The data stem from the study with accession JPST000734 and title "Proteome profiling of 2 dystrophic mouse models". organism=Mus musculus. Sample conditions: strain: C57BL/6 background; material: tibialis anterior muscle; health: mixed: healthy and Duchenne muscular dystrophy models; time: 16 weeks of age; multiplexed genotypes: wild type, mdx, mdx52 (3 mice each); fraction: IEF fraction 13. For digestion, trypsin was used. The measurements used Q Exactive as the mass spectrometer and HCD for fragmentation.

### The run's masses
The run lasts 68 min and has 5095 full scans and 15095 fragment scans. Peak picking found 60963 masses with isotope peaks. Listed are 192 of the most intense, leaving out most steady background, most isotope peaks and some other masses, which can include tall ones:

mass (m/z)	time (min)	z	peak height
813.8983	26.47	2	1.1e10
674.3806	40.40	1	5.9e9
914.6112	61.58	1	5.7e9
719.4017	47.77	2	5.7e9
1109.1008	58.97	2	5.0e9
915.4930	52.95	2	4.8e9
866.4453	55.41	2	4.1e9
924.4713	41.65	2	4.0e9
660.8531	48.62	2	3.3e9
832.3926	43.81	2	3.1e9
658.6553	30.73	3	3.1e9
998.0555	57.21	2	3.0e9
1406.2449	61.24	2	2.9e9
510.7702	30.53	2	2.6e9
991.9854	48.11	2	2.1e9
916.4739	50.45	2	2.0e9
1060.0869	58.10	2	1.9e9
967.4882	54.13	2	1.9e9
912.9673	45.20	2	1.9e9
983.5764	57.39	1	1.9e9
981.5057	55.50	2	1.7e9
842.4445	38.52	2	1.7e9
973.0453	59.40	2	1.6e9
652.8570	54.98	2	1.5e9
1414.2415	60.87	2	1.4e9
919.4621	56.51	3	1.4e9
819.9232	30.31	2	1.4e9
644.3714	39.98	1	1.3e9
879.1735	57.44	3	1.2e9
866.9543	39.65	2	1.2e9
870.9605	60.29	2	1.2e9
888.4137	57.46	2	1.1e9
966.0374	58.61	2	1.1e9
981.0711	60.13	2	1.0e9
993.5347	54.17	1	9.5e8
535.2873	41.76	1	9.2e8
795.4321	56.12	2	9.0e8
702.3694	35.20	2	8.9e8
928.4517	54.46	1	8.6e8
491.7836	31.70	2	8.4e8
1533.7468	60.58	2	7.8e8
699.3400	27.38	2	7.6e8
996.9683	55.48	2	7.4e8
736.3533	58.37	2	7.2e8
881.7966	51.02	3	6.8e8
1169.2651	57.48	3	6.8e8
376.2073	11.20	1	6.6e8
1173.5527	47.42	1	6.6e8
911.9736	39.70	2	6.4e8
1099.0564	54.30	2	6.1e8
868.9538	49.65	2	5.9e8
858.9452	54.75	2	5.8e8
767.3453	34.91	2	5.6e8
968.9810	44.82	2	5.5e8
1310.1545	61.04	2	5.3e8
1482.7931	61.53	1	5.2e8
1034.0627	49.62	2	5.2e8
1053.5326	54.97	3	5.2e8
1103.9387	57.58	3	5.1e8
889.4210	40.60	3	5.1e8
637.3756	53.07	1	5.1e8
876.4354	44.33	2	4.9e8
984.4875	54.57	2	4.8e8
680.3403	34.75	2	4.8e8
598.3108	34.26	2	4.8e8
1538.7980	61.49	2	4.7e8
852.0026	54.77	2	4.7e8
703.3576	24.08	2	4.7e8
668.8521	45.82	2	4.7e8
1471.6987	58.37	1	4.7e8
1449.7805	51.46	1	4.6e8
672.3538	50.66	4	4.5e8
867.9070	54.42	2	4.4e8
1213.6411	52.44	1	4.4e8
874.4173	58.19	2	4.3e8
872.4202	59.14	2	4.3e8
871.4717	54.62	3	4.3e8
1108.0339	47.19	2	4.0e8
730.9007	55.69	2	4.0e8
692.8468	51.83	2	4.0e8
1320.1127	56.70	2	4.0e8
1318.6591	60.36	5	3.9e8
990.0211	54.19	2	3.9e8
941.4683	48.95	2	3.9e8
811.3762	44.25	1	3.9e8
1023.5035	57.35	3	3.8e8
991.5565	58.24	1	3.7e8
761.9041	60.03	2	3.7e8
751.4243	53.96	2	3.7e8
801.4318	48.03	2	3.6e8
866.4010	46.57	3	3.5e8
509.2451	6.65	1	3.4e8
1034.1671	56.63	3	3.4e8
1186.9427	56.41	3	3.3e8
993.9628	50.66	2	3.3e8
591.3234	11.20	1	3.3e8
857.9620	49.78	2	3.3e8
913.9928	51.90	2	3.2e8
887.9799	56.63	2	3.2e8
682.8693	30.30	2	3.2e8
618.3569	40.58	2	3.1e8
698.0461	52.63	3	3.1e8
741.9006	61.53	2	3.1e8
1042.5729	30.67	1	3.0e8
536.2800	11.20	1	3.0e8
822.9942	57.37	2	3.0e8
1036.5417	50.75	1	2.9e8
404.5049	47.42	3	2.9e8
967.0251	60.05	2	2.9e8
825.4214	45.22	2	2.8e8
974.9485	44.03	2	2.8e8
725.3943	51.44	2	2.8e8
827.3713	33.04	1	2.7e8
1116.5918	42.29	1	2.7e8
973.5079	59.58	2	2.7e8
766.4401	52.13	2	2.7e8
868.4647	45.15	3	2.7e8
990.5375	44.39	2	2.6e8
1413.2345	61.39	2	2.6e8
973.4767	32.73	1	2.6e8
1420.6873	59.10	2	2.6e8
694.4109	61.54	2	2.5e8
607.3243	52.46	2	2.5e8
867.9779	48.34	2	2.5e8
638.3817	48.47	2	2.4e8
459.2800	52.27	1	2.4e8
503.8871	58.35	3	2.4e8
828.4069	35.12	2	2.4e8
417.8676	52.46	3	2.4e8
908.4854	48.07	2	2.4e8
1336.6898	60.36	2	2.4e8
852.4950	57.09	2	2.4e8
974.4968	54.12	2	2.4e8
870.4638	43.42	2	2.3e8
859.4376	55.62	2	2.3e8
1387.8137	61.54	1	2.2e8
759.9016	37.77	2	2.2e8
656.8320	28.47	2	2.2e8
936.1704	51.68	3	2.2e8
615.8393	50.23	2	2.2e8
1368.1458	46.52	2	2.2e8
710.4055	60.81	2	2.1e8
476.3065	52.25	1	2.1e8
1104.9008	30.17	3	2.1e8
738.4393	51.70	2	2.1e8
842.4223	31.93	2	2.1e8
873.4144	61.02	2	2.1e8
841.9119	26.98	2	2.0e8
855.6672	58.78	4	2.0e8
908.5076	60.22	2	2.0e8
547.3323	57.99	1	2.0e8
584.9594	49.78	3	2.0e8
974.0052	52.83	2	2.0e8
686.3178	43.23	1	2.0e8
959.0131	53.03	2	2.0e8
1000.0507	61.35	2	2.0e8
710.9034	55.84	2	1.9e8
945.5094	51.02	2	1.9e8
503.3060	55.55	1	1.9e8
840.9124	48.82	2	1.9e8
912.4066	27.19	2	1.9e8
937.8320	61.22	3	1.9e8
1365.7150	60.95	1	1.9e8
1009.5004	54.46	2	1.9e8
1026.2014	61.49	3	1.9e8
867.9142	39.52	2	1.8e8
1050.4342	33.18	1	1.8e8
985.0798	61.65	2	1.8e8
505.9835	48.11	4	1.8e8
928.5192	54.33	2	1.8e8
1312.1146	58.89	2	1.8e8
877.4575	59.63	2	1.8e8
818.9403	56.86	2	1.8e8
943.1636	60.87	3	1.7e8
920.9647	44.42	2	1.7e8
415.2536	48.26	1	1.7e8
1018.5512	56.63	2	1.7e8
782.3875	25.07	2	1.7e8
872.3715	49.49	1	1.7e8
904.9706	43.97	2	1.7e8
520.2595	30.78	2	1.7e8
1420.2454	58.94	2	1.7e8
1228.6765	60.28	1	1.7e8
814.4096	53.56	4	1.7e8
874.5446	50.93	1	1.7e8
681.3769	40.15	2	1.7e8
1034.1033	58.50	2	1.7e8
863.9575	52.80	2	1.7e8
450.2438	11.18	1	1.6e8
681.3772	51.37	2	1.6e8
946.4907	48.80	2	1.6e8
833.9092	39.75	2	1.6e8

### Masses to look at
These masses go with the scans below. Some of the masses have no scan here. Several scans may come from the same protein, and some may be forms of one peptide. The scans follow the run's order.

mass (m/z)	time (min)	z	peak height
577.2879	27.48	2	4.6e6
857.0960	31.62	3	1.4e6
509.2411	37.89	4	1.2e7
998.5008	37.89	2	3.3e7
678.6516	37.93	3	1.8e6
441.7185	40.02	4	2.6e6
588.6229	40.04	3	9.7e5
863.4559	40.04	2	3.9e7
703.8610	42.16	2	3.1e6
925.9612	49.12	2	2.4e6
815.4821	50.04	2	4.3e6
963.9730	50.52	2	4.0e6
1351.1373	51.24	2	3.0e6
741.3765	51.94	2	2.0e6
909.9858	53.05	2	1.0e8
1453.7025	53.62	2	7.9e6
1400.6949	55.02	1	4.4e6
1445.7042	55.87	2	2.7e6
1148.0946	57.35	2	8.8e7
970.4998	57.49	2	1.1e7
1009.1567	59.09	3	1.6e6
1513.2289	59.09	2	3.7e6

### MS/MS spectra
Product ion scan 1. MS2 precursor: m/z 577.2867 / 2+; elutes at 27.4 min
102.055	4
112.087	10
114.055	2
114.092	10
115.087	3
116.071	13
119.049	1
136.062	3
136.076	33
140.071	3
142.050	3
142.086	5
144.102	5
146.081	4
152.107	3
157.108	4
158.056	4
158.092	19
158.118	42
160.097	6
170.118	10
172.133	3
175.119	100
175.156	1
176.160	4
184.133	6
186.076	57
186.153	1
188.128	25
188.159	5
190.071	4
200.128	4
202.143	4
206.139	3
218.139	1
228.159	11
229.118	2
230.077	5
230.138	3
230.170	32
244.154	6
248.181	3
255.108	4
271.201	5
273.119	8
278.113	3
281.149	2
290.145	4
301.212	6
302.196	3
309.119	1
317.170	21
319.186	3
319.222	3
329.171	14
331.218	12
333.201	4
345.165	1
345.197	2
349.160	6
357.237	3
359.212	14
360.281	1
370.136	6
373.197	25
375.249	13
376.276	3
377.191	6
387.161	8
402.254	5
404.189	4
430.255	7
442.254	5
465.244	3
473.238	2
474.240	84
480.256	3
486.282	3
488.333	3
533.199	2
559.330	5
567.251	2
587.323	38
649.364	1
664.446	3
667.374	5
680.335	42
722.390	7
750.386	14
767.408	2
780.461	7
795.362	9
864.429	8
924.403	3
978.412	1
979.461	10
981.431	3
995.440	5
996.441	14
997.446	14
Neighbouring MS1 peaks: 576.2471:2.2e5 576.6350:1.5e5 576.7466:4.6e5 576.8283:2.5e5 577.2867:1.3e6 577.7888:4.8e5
Labelled peaks:
y1 +R	175.119
y2 +D	290.145
y3 +N	404.189
y4 +Y	567.251
y5 +L	680.335
y6 +D	795.362
b1 +[TMT6plex]-E	359.212
b2 +D	474.240
b3 +L	587.323
b4 +Y	750.386
b5 +N	864.429
b6 +D	979.461
y1-H2O	157.108
y1-NH3	158.092
y2-NH3	273.119
y3-NH3	387.161
a1	331.218
a3	559.330
a4	722.390
DL internal	229.118
ND internal	230.077
YN internal	278.113
imm(E)	102.055
imm(R-NH3)	112.087
imm(Y)	136.076
tag ion	230.170
Call: [TMT6plex]-EDLYNDR (confident, 99%)
From: Cytochrome b-c1 complex subunit 7 (Uqcrb, Q9D855)

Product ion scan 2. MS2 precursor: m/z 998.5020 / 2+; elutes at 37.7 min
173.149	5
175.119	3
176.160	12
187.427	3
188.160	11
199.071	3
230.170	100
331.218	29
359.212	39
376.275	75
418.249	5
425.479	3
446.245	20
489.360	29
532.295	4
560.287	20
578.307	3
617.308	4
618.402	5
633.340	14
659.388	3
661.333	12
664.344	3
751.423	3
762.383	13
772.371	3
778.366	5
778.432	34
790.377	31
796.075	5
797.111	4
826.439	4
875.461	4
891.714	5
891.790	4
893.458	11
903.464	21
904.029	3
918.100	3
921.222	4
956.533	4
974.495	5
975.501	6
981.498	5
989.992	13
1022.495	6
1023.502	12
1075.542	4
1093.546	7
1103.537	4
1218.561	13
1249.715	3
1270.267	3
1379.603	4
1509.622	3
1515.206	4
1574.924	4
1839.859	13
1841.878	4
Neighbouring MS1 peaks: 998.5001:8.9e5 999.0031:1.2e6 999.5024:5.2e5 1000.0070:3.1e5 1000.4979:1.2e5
Labelled peaks:
y1 +K[TMT6plex]	376.275
y2 +I	489.360
y3 +E	618.402
y4 +C[Carbamidomethyl]	778.432
y5 +D	893.458
y6 +E	1022.495
y7 +A	1093.546
b1 +[TMT6plex]-E	359.212
b2 +S	446.245
b3 +N	560.287
b4 +T	661.333
b5 +E	790.377
b6 +L	903.464
b7 +A	974.495
b8 +E	1103.537
b9 +D	1218.561
b5-H2O	772.371
a1	331.218
a2	418.249
a3	532.295
a4	633.340
a5	762.383
a6	875.461
a8	1075.542
parent-NH3++	989.992
tag ion	230.170
Call: [TMT6plex]-ESNTELAEDC[Carbamidomethyl]EIK[TMT6plex] (confident, 99%)
From: Kininogen-1 (Kng1, O08677)

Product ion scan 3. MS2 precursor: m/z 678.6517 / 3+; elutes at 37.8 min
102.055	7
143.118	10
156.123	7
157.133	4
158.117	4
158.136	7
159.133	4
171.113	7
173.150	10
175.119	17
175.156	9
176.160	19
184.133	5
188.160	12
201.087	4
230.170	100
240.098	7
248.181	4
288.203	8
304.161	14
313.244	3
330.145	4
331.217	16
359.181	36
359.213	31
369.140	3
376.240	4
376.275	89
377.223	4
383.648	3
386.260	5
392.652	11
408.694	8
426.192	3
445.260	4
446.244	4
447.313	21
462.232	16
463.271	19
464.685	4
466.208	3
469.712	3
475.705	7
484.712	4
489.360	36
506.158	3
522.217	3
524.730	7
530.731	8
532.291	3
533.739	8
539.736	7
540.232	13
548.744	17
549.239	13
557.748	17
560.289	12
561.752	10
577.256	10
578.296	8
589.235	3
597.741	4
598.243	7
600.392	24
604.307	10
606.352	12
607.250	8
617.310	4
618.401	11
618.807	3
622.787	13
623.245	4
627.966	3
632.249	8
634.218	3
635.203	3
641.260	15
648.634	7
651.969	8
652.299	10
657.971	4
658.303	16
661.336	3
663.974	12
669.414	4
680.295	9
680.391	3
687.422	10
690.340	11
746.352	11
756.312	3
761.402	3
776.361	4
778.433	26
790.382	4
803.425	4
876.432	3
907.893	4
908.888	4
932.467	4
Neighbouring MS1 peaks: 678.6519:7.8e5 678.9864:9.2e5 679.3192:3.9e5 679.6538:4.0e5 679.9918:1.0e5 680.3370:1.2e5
Against scan 2, this peptide measures about 37.94 Da heavier. Shared peaks include that scan's b2, b3, b4, b5, y1, y2, y3 and y4.
Labelled peaks:
y1 +K[TMT6plex]	376.275
y2 +I	489.360
y3 +E	618.401
y4 +C[Carbamidomethyl]	778.433
y5++ +D[Cation:Ca]	466.208
y6++ +E	530.731
y8++ +LA	622.787
b1 +[TMT6plex]-E	359.213
b2 +S	446.244
b3 +N	560.289
b4 +T	661.336
b5 +E	790.382
y3-H2O	600.392
y4-NH3	761.402
y6-NH3++	522.217
a1	331.217
a3	532.291
imm(E)	102.055
tag ion	230.170
Call: [TMT6plex]-ESNTELAEDC[Carbamidomethyl]EIK[TMT6plex], carrying a calcium ion in place of two protons (+37.947 Da) at an undetermined site (fairly confident, 90%)
From: Kininogen-1 (Kng1, O08677)

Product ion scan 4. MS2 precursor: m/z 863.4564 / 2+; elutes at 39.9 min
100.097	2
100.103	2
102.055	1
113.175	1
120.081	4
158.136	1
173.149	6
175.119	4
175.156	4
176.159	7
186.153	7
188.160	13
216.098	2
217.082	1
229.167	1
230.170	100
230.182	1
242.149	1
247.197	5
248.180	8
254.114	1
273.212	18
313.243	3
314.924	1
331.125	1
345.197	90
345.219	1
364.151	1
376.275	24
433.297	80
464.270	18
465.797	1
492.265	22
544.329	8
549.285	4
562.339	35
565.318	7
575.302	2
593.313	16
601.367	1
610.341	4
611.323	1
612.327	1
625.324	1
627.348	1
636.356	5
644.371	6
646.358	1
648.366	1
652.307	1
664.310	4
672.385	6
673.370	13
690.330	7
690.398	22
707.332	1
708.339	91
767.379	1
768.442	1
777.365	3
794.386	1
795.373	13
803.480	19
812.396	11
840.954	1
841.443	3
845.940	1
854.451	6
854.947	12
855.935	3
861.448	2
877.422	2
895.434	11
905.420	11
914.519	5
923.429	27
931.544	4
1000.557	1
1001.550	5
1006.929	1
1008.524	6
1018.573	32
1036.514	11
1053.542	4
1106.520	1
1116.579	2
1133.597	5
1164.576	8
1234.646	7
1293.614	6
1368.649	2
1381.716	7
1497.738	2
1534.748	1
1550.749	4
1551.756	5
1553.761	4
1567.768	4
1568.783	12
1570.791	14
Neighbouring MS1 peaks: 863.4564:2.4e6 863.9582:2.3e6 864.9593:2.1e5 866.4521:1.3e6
Labelled peaks:
y1 +K[TMT6plex]	376.275
y2 +G	433.297
y3 +E	562.339
y4 +Q	690.398
y5 +L	803.480
y6 +Q	931.544
y7 +S	1018.573
y8 +D	1133.597
y9 +T	1234.646
y10 +F	1381.716
b1 +[TMT6plex]-D	345.197
b2 +F	492.265
b3 +T	593.313
b4 +D	708.339
b5 +S	795.373
b6 +Q	923.429
b7 +L	1036.514
b8 +Q	1164.576
b9 +E	1293.614
y3-H2O	544.329
y4-H2O	672.385
y4-NH3	673.370
y6-NH3	914.519
y7-H2O	1000.557
y7-NH3	1001.550
y8-NH3	1116.579
b3-H2O	575.302
b4-H2O	690.330
b5-H2O	777.365
b6-H2O	905.420
a2	464.270
a3	565.318
a5	767.379
a6	895.434
a7	1008.524
parent-H2O++	854.451
parent-NH3++	854.947
SQ internal	216.098
TD internal	217.082
QL internal	242.149
DSQ internal	331.125
FTD internal	364.151
imm(E)	102.055
imm(F)	120.081
tag ion	230.170
Call: [TMT6plex]-DFTDSQLQEGK[TMT6plex] (confident, 99%)
From: Transgelin (Tagln, P37804)

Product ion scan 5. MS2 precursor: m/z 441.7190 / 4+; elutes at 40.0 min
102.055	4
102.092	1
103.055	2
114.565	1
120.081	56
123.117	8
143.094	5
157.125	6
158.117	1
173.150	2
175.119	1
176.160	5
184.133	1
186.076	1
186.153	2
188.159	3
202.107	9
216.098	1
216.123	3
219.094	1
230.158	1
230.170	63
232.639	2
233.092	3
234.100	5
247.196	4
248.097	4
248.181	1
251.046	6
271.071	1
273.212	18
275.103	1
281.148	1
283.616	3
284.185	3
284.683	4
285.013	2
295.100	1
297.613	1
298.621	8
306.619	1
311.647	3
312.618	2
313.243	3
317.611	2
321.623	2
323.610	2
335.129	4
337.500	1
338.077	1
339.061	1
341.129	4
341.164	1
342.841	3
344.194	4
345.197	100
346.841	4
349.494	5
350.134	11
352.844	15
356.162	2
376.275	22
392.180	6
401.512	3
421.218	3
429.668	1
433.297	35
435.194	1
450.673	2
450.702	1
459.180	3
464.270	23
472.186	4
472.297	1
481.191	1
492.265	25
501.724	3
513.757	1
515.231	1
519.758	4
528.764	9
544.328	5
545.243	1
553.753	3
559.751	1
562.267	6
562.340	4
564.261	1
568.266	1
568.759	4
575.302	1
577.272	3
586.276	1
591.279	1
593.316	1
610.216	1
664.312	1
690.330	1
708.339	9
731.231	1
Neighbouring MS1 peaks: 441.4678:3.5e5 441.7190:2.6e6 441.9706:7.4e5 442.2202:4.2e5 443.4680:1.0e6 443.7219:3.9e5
Relative to scan 4, the neutral mass is about 37.95 Da heavier. The peaks in common include that scan's b1, b2, b3, b4, y1 and y2.
Labelled peaks:
y1 +K[TMT6plex]	376.275
y2 +G	433.297
y5++ +LQE[Cation:Ca]	421.218
y7++ +SQ	528.764
y8++ +D	586.276
b1 +[TMT6plex]-D	345.197
b2 +F	492.265
b3 +T	593.316
b4 +D	708.339
y4-NH3++	356.162
y7-H2O++	519.758
y8-H2O++	577.272
b3-H2O	575.302
b4-H2O	690.330
a2	464.270
SQ internal	216.098
imm(F)	120.081
tag ion	230.170
Call: [TMT6plex]-DFTDSQLQEGK[TMT6plex] + a calcium ion in place of two protons (+37.947 Da) (site open) (fairly confident, 90%)
From: Transgelin (Tagln, P37804)

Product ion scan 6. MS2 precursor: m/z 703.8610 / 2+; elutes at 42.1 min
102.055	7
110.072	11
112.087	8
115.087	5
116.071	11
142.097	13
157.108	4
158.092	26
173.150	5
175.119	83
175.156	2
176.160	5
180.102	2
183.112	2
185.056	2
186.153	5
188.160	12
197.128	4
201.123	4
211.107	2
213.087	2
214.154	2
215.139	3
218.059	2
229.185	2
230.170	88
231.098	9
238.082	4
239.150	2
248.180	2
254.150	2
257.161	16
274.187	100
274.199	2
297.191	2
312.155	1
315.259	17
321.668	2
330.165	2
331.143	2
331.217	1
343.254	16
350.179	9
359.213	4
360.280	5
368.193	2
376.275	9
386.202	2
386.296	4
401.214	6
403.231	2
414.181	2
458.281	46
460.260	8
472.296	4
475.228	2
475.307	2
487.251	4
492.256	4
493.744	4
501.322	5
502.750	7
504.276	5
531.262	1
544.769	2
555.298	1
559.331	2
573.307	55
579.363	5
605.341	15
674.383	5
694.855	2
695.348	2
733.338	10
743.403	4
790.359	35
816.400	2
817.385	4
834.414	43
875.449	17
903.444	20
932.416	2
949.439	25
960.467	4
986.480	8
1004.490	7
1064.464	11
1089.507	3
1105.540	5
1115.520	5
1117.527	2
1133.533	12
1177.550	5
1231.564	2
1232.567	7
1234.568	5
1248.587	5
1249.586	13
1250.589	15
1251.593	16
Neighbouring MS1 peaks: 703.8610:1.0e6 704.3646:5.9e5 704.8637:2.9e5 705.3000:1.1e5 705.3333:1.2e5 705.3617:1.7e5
Labelled peaks:
y1 +R	175.119
y2 +V	274.187
y3 +E	403.231
y4 +T	504.276
y6 +GL	674.383
y7 +C[Carbamidomethyl]	834.414
y8 +D	949.439
y8++	475.228
y9 +D	1064.464
b1 +[TMT6plex]-L	343.254
b2 +D	458.281
b3 +D	573.307
b4 +C[Carbamidomethyl]	733.338
b5 +G	790.359
b6 +L	903.444
b7 +T	1004.490
b8 +E	1133.533
y1-H2O	157.108
y1-NH3	158.092
y2-NH3	257.161
y3-NH3	386.202
y4-NH3	487.251
y7-H2O	816.400
y7-NH3	817.385
y8-NH3	932.416
b3-H2O	555.298
b7-H2O	986.480
b8-H2O	1115.520
a1	315.259
a6	875.449
a8	1105.540
parent-H2O++	694.855
parent-NH3++	695.348
LT-H2O internal	197.128
TE-H2O internal	213.087
LT internal	215.139
C[Carbamidomethyl]G internal	218.059
TE internal	231.098
TEV-H2O internal	312.155
TEV internal	330.165
C[Carbamidomethyl]GL internal	331.143
imm(E)	102.055
imm(R-NH3)	112.087
tag ion	230.170
Call: [TMT6plex]-LDDC[Carbamidomethyl]GLTEVR (confident, 99%)
From: Ribonuclease inhibitor (Rnh1, Q91VI7)

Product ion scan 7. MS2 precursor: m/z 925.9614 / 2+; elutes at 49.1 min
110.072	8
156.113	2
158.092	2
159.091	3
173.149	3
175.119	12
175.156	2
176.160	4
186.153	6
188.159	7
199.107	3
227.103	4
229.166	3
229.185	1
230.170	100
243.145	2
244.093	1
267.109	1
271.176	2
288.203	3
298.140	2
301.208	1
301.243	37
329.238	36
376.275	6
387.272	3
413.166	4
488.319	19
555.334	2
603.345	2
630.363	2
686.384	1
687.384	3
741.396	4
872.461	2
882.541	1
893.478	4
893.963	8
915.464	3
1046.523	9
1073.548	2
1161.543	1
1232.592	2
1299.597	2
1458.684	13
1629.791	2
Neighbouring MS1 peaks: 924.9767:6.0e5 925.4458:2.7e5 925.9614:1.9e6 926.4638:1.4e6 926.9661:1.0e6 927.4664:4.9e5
Labelled peaks:
y1 +R	175.119
y2 +I	288.203
y3 +V	387.272
y4 +T	488.319
y5 +D	603.345
b1 +[TMT6plex]-V	329.238
b3 +PE	555.334
b5 +AN[Deamidated]	741.396
b7 +SS	915.464
y1-NH3	158.092
y2-NH3	271.176
y6-CH4SO	686.384
y7-CH4SO	872.461
y9-CH4SO	1046.523
y11-CH4SO	1232.592
y13-CH4SO	1458.684
b10-CH4SO	1299.597
a1	301.243
parent-CH4SO++	893.963
PEA internal	298.140
PEAN[Deamidated] internal	413.166
imm(W)	159.091
tag ion	230.170
Call: [TMT6plex]-VPEAN[Deamidated]SSWM[Oxidation]DTVIR (leaning, 80%) or [TMT6plex]-VPEAN[Deamidated]SSW[Oxidation]MDTVIR (doubtful, 20%)
Positional isomers that this scan does not fully resolve.
From: Dihydrolipoyllysine-residue acetyltransferase component of pyruvate dehydrogenase complex, mitochondrial (Dlat, Q8BMF4)

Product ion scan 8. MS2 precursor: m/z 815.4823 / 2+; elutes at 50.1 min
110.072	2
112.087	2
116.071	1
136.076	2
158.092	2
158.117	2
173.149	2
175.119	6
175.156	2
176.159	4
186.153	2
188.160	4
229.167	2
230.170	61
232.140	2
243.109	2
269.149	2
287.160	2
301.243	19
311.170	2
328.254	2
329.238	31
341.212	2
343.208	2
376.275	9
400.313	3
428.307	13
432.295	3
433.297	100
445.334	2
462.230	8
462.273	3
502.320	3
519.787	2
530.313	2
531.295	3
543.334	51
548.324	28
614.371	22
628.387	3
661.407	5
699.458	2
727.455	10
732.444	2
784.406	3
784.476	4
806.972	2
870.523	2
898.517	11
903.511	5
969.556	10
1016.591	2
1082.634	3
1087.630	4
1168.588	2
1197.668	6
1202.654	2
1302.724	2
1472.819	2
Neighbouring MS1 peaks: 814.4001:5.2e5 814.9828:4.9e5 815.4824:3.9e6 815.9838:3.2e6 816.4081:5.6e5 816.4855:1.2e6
Labelled peaks:
y1 +K[TMT6plex]	376.275
y2 +G	433.297
y3 +D	548.324
y4 +I	661.407
y5 +A	732.444
y7 +GN	903.511
y8 +L	1016.591
y9 +A	1087.630
y10 +D	1202.654
b1 +[TMT6plex]-V	329.238
b2 +V	428.307
b3 +D	543.334
b4 +A	614.371
b5 +L	727.455
b6 +G	784.476
b7 +N	898.517
b8 +A	969.556
b9 +I	1082.634
b10 +D	1197.668
y3-H2O	530.313
y3-NH3	531.295
a1	301.243
a2	400.313
a5	699.458
a7	870.523
parent-NH3++	806.972
GNA internal	243.109
tag ion	230.170
Call: [TMT6plex]-VVDALGNAIDGK[TMT6plex] (confident, 99%)
From: ATP synthase F(1) complex subunit alpha, mitochondrial (Atp5f1a, Q03265)

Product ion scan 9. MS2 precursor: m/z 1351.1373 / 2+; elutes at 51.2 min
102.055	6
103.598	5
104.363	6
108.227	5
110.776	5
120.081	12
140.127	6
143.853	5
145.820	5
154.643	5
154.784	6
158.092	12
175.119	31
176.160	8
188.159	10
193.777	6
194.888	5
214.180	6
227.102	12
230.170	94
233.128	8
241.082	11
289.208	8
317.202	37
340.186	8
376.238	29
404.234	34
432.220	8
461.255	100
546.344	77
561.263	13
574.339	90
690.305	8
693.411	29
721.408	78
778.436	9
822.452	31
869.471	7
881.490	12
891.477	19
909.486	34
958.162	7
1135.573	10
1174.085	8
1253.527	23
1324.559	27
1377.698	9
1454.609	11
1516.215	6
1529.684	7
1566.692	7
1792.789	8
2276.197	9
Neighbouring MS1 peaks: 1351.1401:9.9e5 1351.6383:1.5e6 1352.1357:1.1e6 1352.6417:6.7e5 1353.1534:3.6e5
Labelled peaks:
y1 +R	175.119
y3 +QE	432.220
y4 +E	561.263
y5 +E	690.305
y10	1253.527
y11 +A	1324.559
y13 +IE	1566.692
y15 +PE	1792.789
b1 +[TMT6plex]-S	317.202
b2 +S	404.234
b3 +G	461.255
b4 +L	574.339
b5 +F	721.408
b6 +T	822.452
b7 +S	909.486
b9 +PE	1135.573
b11 +IE	1377.698
y1-NH3	158.092
b7-H2O	891.477
a1	289.208
a2	376.238
a4	546.344
a5	693.411
a7	881.490
PE internal	227.102
PEI internal	340.186
imm(E)	102.055
imm(F)	120.081
tag ion	230.170
Call: [TMT6plex]-SSGLFTSPEIEAPYSSEEEQER (confident, 99%)
From: Vacuolar fusion protein MON1 homolog A (Mon1a, Q6PDG8)

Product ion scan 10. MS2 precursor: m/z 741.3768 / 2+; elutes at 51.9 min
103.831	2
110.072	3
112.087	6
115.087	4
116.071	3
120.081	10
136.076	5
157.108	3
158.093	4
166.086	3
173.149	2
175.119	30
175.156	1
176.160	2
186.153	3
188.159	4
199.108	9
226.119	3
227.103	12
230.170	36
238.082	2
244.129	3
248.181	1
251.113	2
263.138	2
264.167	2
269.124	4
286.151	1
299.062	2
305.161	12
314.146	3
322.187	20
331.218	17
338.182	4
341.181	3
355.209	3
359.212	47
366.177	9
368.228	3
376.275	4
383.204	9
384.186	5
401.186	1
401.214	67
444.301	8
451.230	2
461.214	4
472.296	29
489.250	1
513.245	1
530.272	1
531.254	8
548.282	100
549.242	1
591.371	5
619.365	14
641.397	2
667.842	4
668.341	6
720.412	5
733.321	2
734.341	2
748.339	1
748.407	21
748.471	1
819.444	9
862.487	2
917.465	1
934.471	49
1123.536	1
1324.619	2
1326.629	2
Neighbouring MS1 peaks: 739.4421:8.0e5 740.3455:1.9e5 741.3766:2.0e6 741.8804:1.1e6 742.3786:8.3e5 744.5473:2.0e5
Labelled peaks:
y1 +F	166.086
y2 +R	322.187
y3 +E	451.230
y4 +P	548.282
y6 +AD	734.341
y9 +LFE	1123.536
b1 +[TMT6plex]-E	359.212
b2 +L	472.296
b3 +F	619.365
b4 +E	748.407
b5 +A	819.444
b6 +D	934.471
y2-NH3	305.161
y4-H2O	530.272
y4-NH3	531.254
a1	331.218
a2	444.301
a3	591.371
a4	720.412
PE-CO internal	199.108
PE internal	227.103
ER internal	286.151
PER internal	383.204
imm(R-NH3)	112.087
imm(F)	120.081
tag ion	230.170
Call: [TMT6plex]-ELFEADPERF (confident, 99%)
From: Glucose-6-phosphate isomerase (Gpi, P06745)

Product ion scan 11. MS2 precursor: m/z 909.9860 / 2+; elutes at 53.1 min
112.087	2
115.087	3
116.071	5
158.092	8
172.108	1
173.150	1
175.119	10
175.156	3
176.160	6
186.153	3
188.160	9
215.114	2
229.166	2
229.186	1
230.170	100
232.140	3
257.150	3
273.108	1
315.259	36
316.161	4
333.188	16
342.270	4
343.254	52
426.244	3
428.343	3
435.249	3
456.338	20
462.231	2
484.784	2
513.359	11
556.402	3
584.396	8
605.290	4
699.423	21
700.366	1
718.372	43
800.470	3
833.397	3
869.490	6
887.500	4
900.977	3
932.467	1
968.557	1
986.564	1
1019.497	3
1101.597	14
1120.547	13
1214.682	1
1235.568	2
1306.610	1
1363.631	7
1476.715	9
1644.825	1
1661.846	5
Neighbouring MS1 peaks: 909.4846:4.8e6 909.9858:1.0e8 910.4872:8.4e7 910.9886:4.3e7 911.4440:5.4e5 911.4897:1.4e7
Labelled peaks:
y1 +R	175.119
y2 +G	232.140
y3 +T	333.188
y4 +E	462.231
y5 +E[Methyl]	605.290
y6 +L	718.372
y7 +D	833.397
y8 +V	932.467
y9 +S	1019.497
y10 +T	1120.547
y11 +D	1235.568
y12 +A	1306.610
y13 +G	1363.631
y14 +L	1476.715
b1 +[TMT6plex]-I	343.254
b2 +L	456.338
b3 +G	513.359
b4 +A	584.396
b5 +D	699.423
b6 +T	800.470
b7 +S	887.500
b8 +V	986.564
b9 +D	1101.597
b10 +L	1214.682
y1-NH3	158.092
y2-NH3	215.114
y3-NH3	316.161
y6-H2O	700.366
b7-H2O	869.490
b8-H2O	968.557
a1	315.259
a2	428.343
a4	556.402
parent-H2O++	900.977
LE[Methyl] internal	257.150
E[Methyl]E internal	273.108
imm(R-NH3)	112.087
tag ion	230.170
Call: [TMT6plex]-ILGADTSVDLE[Methyl]ETGR (fairly confident, 85%)
From: ATP synthase F(1) complex subunit alpha, mitochondrial (Atp5f1a, Q03265)

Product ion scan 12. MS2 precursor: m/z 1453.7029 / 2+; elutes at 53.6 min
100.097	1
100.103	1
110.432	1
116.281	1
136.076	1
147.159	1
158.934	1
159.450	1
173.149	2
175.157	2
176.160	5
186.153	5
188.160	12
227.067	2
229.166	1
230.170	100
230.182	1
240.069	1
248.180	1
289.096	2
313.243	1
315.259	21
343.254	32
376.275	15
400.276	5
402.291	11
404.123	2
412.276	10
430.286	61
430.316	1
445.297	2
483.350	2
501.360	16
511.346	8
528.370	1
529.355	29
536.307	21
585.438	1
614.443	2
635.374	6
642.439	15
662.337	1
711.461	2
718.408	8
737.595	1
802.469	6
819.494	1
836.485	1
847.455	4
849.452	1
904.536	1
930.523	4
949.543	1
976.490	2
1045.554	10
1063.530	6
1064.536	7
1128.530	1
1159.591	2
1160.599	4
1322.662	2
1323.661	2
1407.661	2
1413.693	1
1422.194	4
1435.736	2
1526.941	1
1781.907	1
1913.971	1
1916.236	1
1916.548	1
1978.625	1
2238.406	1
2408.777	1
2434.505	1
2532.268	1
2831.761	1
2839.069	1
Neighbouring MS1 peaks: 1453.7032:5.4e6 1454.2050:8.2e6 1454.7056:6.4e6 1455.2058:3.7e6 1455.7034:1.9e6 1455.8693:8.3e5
Labelled peaks:
y1 +K[TMT6plex]	376.275
y2 +C[Carbamidomethyl]	536.307
y3 +V	635.374
b1 +[TMT6plex]-L	343.254
b2 +S	430.286
b3 +V	529.355
b4 +L	642.439
b5 +C[Carbamidomethyl]	802.469
b6 +Q	930.523
b7 +D	1045.554
b8 +N	1159.591
b9 +Y	1322.662
b10 +L	1435.736
y4-CH4SO	718.408
y5-CH4SO	847.455
y6-CH4SO	976.490
y7-CH4SO	1063.530
y10-CH4SO	1407.661
b2-H2O	412.276
b3-H2O	511.346
a1	315.259
a2	402.291
a3	501.360
a4	614.443
C[Carbamidomethyl]Q internal	289.096
C[Carbamidomethyl]QD internal	404.123
imm(Y)	136.076
tag ion	230.170
y7-CH4SO 13C	1064.536
b9 13C	1323.661
Call: [TMT6plex]-LSVLC[Carbamidomethyl]QDNYLTQDSEEM[Oxidation]VC[Carbamidomethyl]K[TMT6plex] (confident, 99%)
From: Complement factor H (Cfh, P06909)

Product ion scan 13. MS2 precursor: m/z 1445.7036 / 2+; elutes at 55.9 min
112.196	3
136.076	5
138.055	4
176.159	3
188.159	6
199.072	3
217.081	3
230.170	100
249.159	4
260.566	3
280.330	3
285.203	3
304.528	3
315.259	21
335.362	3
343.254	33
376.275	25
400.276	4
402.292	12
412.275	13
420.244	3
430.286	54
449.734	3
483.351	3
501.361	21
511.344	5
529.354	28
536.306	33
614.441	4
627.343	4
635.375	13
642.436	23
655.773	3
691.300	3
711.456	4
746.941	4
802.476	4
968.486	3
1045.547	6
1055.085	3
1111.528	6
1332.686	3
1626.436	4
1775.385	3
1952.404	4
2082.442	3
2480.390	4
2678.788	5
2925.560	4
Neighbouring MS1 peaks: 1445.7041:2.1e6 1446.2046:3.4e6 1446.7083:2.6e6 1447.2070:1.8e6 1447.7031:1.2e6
Relative to scan 12, this peptide measures about 16.00 Da lighter. Recurring here: scan 12's b2, b3, b4, b5, b7, y1, y2 and y3.
Labelled peaks:
y1 +K[TMT6plex]	376.275
y2 +C[Carbamidomethyl]	536.306
y3 +V	635.375
y7	1111.528
b1 +[TMT6plex]-L	343.254
b2 +S	430.286
b3 +V	529.354
b4 +L	642.436
b5 +C[Carbamidomethyl]	802.476
b7 +QD	1045.547
b2-H2O	412.275
b3-H2O	511.344
a1	315.259
a2	402.292
a3	501.361
a4	614.441
SE-H2O internal	199.072
SE internal	217.081
imm(Y)	136.076
tag ion	230.170
Call: [TMT6plex]-LSVLC[Carbamidomethyl]QDNYLTQDSEEMVC[Carbamidomethyl]K[TMT6plex] (confident, 99%)
From: Complement factor H (Cfh, P06909)

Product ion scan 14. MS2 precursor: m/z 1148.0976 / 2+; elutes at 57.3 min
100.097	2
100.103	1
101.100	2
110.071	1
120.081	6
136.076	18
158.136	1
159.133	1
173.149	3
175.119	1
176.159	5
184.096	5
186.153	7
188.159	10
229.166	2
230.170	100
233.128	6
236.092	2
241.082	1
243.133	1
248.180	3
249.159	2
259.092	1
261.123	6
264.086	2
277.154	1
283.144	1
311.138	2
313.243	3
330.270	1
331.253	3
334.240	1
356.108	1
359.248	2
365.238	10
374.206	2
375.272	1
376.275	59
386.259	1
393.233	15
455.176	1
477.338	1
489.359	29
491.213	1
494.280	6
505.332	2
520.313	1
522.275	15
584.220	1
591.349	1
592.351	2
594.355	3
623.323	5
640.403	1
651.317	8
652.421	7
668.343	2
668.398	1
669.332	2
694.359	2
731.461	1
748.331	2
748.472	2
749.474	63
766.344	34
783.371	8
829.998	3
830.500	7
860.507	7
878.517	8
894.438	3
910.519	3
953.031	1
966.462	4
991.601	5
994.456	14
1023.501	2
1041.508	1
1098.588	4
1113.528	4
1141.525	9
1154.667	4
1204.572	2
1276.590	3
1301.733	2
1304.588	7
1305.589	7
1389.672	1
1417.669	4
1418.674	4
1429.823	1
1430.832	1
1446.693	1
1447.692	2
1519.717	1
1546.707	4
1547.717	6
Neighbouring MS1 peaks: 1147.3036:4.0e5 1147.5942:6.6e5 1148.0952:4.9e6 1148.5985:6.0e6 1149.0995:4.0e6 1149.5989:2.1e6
Labelled peaks:
y1 +K[TMT6plex]	376.275
y2 +L	489.359
y3 +Y	652.421
y4 +P	749.474
y5 +E	878.517
y6 +L	991.601
y7 +Y	1154.667
y8 +F	1301.733
b1 +[TMT6plex]-Y	393.233
b2 +E	522.275
b3 +E	651.317
b4 +D	766.344
b5 +K[Succinyl]	994.456
b6 +F	1141.525
b7 +Y	1304.588
b8 +L	1417.669
b9 +E	1546.707
y1-NH3	359.248
y4-H2O	731.461
y5-H2O	860.507
b4-H2O	748.331
a1	365.238
a2	494.280
a3	623.323
a5	966.462
a6	1113.528
a7	1276.590
a8	1389.672
PY-CO internal	233.128
EE-H2O internal	241.082
LE internal	243.133
YL-CO internal	249.159
EE internal	259.092
PY internal	261.123
YL internal	277.154
FY-CO internal	283.144
FY internal	311.138
PYL internal	374.206
DK[Succinyl]F internal	491.213
imm(F)	120.081
imm(Y)	136.076
tag ion	230.170
b7 13C	1305.589
b8 13C	1418.674
b9 13C	1547.717
Call: [TMT6plex]-YEEDK[Succinyl]FYLEPYLK[TMT6plex] (fairly confident, 90%)
From: Cytochrome b-c1 complex subunit 7 (Uqcrb, Q9D855)

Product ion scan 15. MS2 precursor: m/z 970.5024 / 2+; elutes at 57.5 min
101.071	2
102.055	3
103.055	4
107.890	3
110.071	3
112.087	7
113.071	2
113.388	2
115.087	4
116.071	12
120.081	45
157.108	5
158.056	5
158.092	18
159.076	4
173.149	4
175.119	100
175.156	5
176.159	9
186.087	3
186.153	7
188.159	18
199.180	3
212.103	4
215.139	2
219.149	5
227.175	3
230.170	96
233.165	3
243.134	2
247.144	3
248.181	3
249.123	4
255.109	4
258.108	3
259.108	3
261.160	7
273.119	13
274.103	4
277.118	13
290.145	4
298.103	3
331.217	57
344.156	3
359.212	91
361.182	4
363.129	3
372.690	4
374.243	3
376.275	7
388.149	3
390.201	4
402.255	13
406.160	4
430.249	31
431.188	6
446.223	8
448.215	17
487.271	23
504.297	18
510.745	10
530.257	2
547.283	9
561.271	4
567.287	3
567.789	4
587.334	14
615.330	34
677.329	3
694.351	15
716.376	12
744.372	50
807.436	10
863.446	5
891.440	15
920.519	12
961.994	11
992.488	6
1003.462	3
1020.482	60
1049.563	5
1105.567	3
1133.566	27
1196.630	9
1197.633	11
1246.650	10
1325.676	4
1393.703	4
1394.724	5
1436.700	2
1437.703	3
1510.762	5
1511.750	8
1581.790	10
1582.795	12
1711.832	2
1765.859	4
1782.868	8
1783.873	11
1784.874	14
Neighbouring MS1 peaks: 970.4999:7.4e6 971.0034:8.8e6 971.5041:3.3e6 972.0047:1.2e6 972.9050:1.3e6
Labelled peaks:
y1 +R	175.119
y2 +D	290.145
y3 +A	361.182
y4 +S	448.215
y5 +V	547.283
y6 +F	694.351
y7 +I	807.436
y8 +I	920.519
y9 +E	1049.563
y10 +F	1196.630
y11 +E	1325.676
y13 +GQ	1510.762
y14 +A	1581.790
b1 +[TMT6plex]-E	359.212
b2 +A	430.249
b3 +G	487.271
b4 +Q	615.330
b5 +E	744.372
b6 +F	891.440
b7 +E	1020.482
b8 +I	1133.566
b9 +I	1246.650
y1-H2O	157.108
y1-NH3	158.092
y2-NH3	273.119
y3-NH3	344.156
y4-NH3	431.188
y5-NH3	530.257
y6-NH3	677.329
y12-NH3	1436.700
b7-NH3	1003.462
a1	331.217
a2	402.255
a4	587.334
a5	716.376
a6	863.446
a7	992.488
a8	1105.567
parent-NH3++	961.994
SA internal	159.076
GQ internal	186.087
II-CO internal	199.180
EI-CO internal	215.139
FV-CO internal	219.149
II internal	227.175
IF-CO internal	233.165
EI internal	243.134
FV internal	247.144
EF-CO internal	249.123
QE internal	258.108
EF-H2O internal	259.108
IF internal	261.160
SAD internal	274.103
EF internal	277.118
IIF internal	374.243
EFE-H2O internal	388.149
FEI internal	390.201
EFE internal	406.160
imm(Q)	101.071
imm(E)	102.055
imm(R-NH3)	112.087
imm(F)	120.081
tag ion	230.170
y10 13C	1197.633
y12-NH3 13C	1437.703
y14 13C	1582.795
Call: [TMT6plex]-EAGQEFEIIFVSADR (confident, 99%)
From: Nucleoredoxin (Nxn, P97346)

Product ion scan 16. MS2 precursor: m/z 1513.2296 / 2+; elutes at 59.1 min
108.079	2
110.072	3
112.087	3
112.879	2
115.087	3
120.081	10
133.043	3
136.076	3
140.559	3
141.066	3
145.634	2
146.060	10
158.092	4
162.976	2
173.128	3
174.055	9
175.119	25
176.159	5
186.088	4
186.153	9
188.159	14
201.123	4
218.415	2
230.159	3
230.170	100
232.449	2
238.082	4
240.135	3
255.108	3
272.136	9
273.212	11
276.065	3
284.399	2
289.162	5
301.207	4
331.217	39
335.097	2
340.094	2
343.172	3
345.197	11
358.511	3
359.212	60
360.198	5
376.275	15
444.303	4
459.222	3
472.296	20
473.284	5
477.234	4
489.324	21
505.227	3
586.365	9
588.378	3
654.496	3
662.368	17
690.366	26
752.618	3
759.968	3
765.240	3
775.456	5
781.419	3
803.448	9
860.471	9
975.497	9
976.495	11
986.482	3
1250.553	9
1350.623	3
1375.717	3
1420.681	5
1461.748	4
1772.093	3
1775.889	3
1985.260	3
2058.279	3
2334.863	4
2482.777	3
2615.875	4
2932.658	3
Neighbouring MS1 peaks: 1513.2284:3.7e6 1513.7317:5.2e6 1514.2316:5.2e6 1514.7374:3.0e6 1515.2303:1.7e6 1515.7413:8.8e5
Labelled peaks:
y1 +R	175.119
y2 +N	289.162
y3 +A	360.198
y4 +L	473.284
y5 +L	586.365
y14	1461.748
b1 +[TMT6plex]-E	359.212
b2 +L	472.296
b3 +W[Dioxidation]	690.366
b4 +L	803.448
b5 +G	860.471
b6 +D	975.497
b8 +C[Carbamidomethyl]D	1250.553
y1-NH3	158.092
y2-NH3	272.136
y3-NH3	343.172
a1	331.217
a2	444.303
a3	662.368
a4	775.456
VT-CO internal	173.128
AN internal	186.088
VT internal	201.123
DC[Carbamidomethyl] internal	276.065
imm(R-NH3)	112.087
imm(C(cam))	133.043
tag ion	230.170
Call: [TMT6plex]-ELW[Dioxidation]LGDC[Carbamidomethyl]DVTNSGC[Carbamidomethyl]SSLANVLLANR (fairly confident, 90%)
From: Ribonuclease inhibitor (Rnh1, Q91VI7)

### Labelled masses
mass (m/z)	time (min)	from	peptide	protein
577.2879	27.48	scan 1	[TMT6plex]-EDLYNDR	Uqcrb
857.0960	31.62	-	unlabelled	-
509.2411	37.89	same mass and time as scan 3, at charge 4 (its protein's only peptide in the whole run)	[TMT6plex]-ESNTELAEDC[Carbamidomethyl]EIK[TMT6plex] with a calcium ion in place of two protons (+37.947 Da); the site is not settled	Kng1 (rests on one peptide)
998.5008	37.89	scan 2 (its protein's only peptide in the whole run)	[TMT6plex]-ESNTELAEDC[Carbamidomethyl]EIK[TMT6plex]	Kng1 (rests on one peptide)
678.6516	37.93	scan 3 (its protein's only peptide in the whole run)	[TMT6plex]-ESNTELAEDC[Carbamidomethyl]EIK[TMT6plex] plus a calcium ion in place of two protons (+37.947 Da), site not determined	Kng1 (rests on one peptide)
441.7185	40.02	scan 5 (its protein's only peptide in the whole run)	[TMT6plex]-DFTDSQLQEGK[TMT6plex] and a calcium ion in place of two protons (+37.947 Da), position not fixed by the fragments	Tagln (rests on one peptide)
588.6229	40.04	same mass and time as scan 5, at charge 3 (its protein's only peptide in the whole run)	[TMT6plex]-DFTDSQLQEGK[TMT6plex] with a calcium ion in place of two protons (+37.947 Da); the site is not settled	Tagln (rests on one peptide)
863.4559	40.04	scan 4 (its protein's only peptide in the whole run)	[TMT6plex]-DFTDSQLQEGK[TMT6plex]	Tagln (rests on one peptide)
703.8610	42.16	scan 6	[TMT6plex]-LDDC[Carbamidomethyl]GLTEVR	Rnh1
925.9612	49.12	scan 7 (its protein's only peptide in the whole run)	[TMT6plex]-VPEAN[Deamidated]SSWM[Oxidation]DTVIR (site uncertain)	Dlat (rests on one peptide)
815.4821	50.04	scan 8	[TMT6plex]-VVDALGNAIDGK[TMT6plex]	Atp5f1a
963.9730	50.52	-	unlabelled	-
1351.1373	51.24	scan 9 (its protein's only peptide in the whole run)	[TMT6plex]-SSGLFTSPEIEAPYSSEEEQER	Mon1a (rests on one peptide)
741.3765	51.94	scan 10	[TMT6plex]-ELFEADPERF	Gpi
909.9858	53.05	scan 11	[TMT6plex]-ILGADTSVDLE[Methyl]ETGR	Atp5f1a
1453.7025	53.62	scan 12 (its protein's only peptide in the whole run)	[TMT6plex]-LSVLC[Carbamidomethyl]QDNYLTQDSEEM[Oxidation]VC[Carbamidomethyl]K[TMT6plex]	Cfh (rests on one peptide)
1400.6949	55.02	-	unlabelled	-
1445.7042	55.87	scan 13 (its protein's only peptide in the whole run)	[TMT6plex]-LSVLC[Carbamidomethyl]QDNYLTQDSEEMVC[Carbamidomethyl]K[TMT6plex]	Cfh (rests on one peptide)
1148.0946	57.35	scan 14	[TMT6plex]-YEEDK[Succinyl]FYLEPYLK[TMT6plex]	Uqcrb
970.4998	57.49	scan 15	[TMT6plex]-EAGQEFEIIFVSADR	Nxn
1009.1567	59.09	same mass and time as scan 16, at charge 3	[TMT6plex]-ELW[Dioxidation]LGDC[Carbamidomethyl]DVTNSGC[Carbamidomethyl]SSLANVLLANR	Rnh1
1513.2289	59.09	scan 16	[TMT6plex]-ELW[Dioxidation]LGDC[Carbamidomethyl]DVTNSGC[Carbamidomethyl]SSLANVLLANR	Rnh1

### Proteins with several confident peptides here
- Scans 1 and 14: 2 peptides of Cytochrome b-c1 complex subunit 7 (Uqcrb, Q9D855). These scans cover residues 53-59 and 84-96 of its 111 residues.
- Scans 6 and 16: 2 peptides of Ribonuclease inhibitor (Rnh1, Q91VI7). These scans cover residues 30-39 and 369-393 of its 456 residues.
- Scans 8 and 11: 2 peptides of ATP synthase F(1) complex subunit alpha, mitochondrial (Atp5f1a, Q03265). These scans cover residues 59-73 and 150-161 of its 553 residues.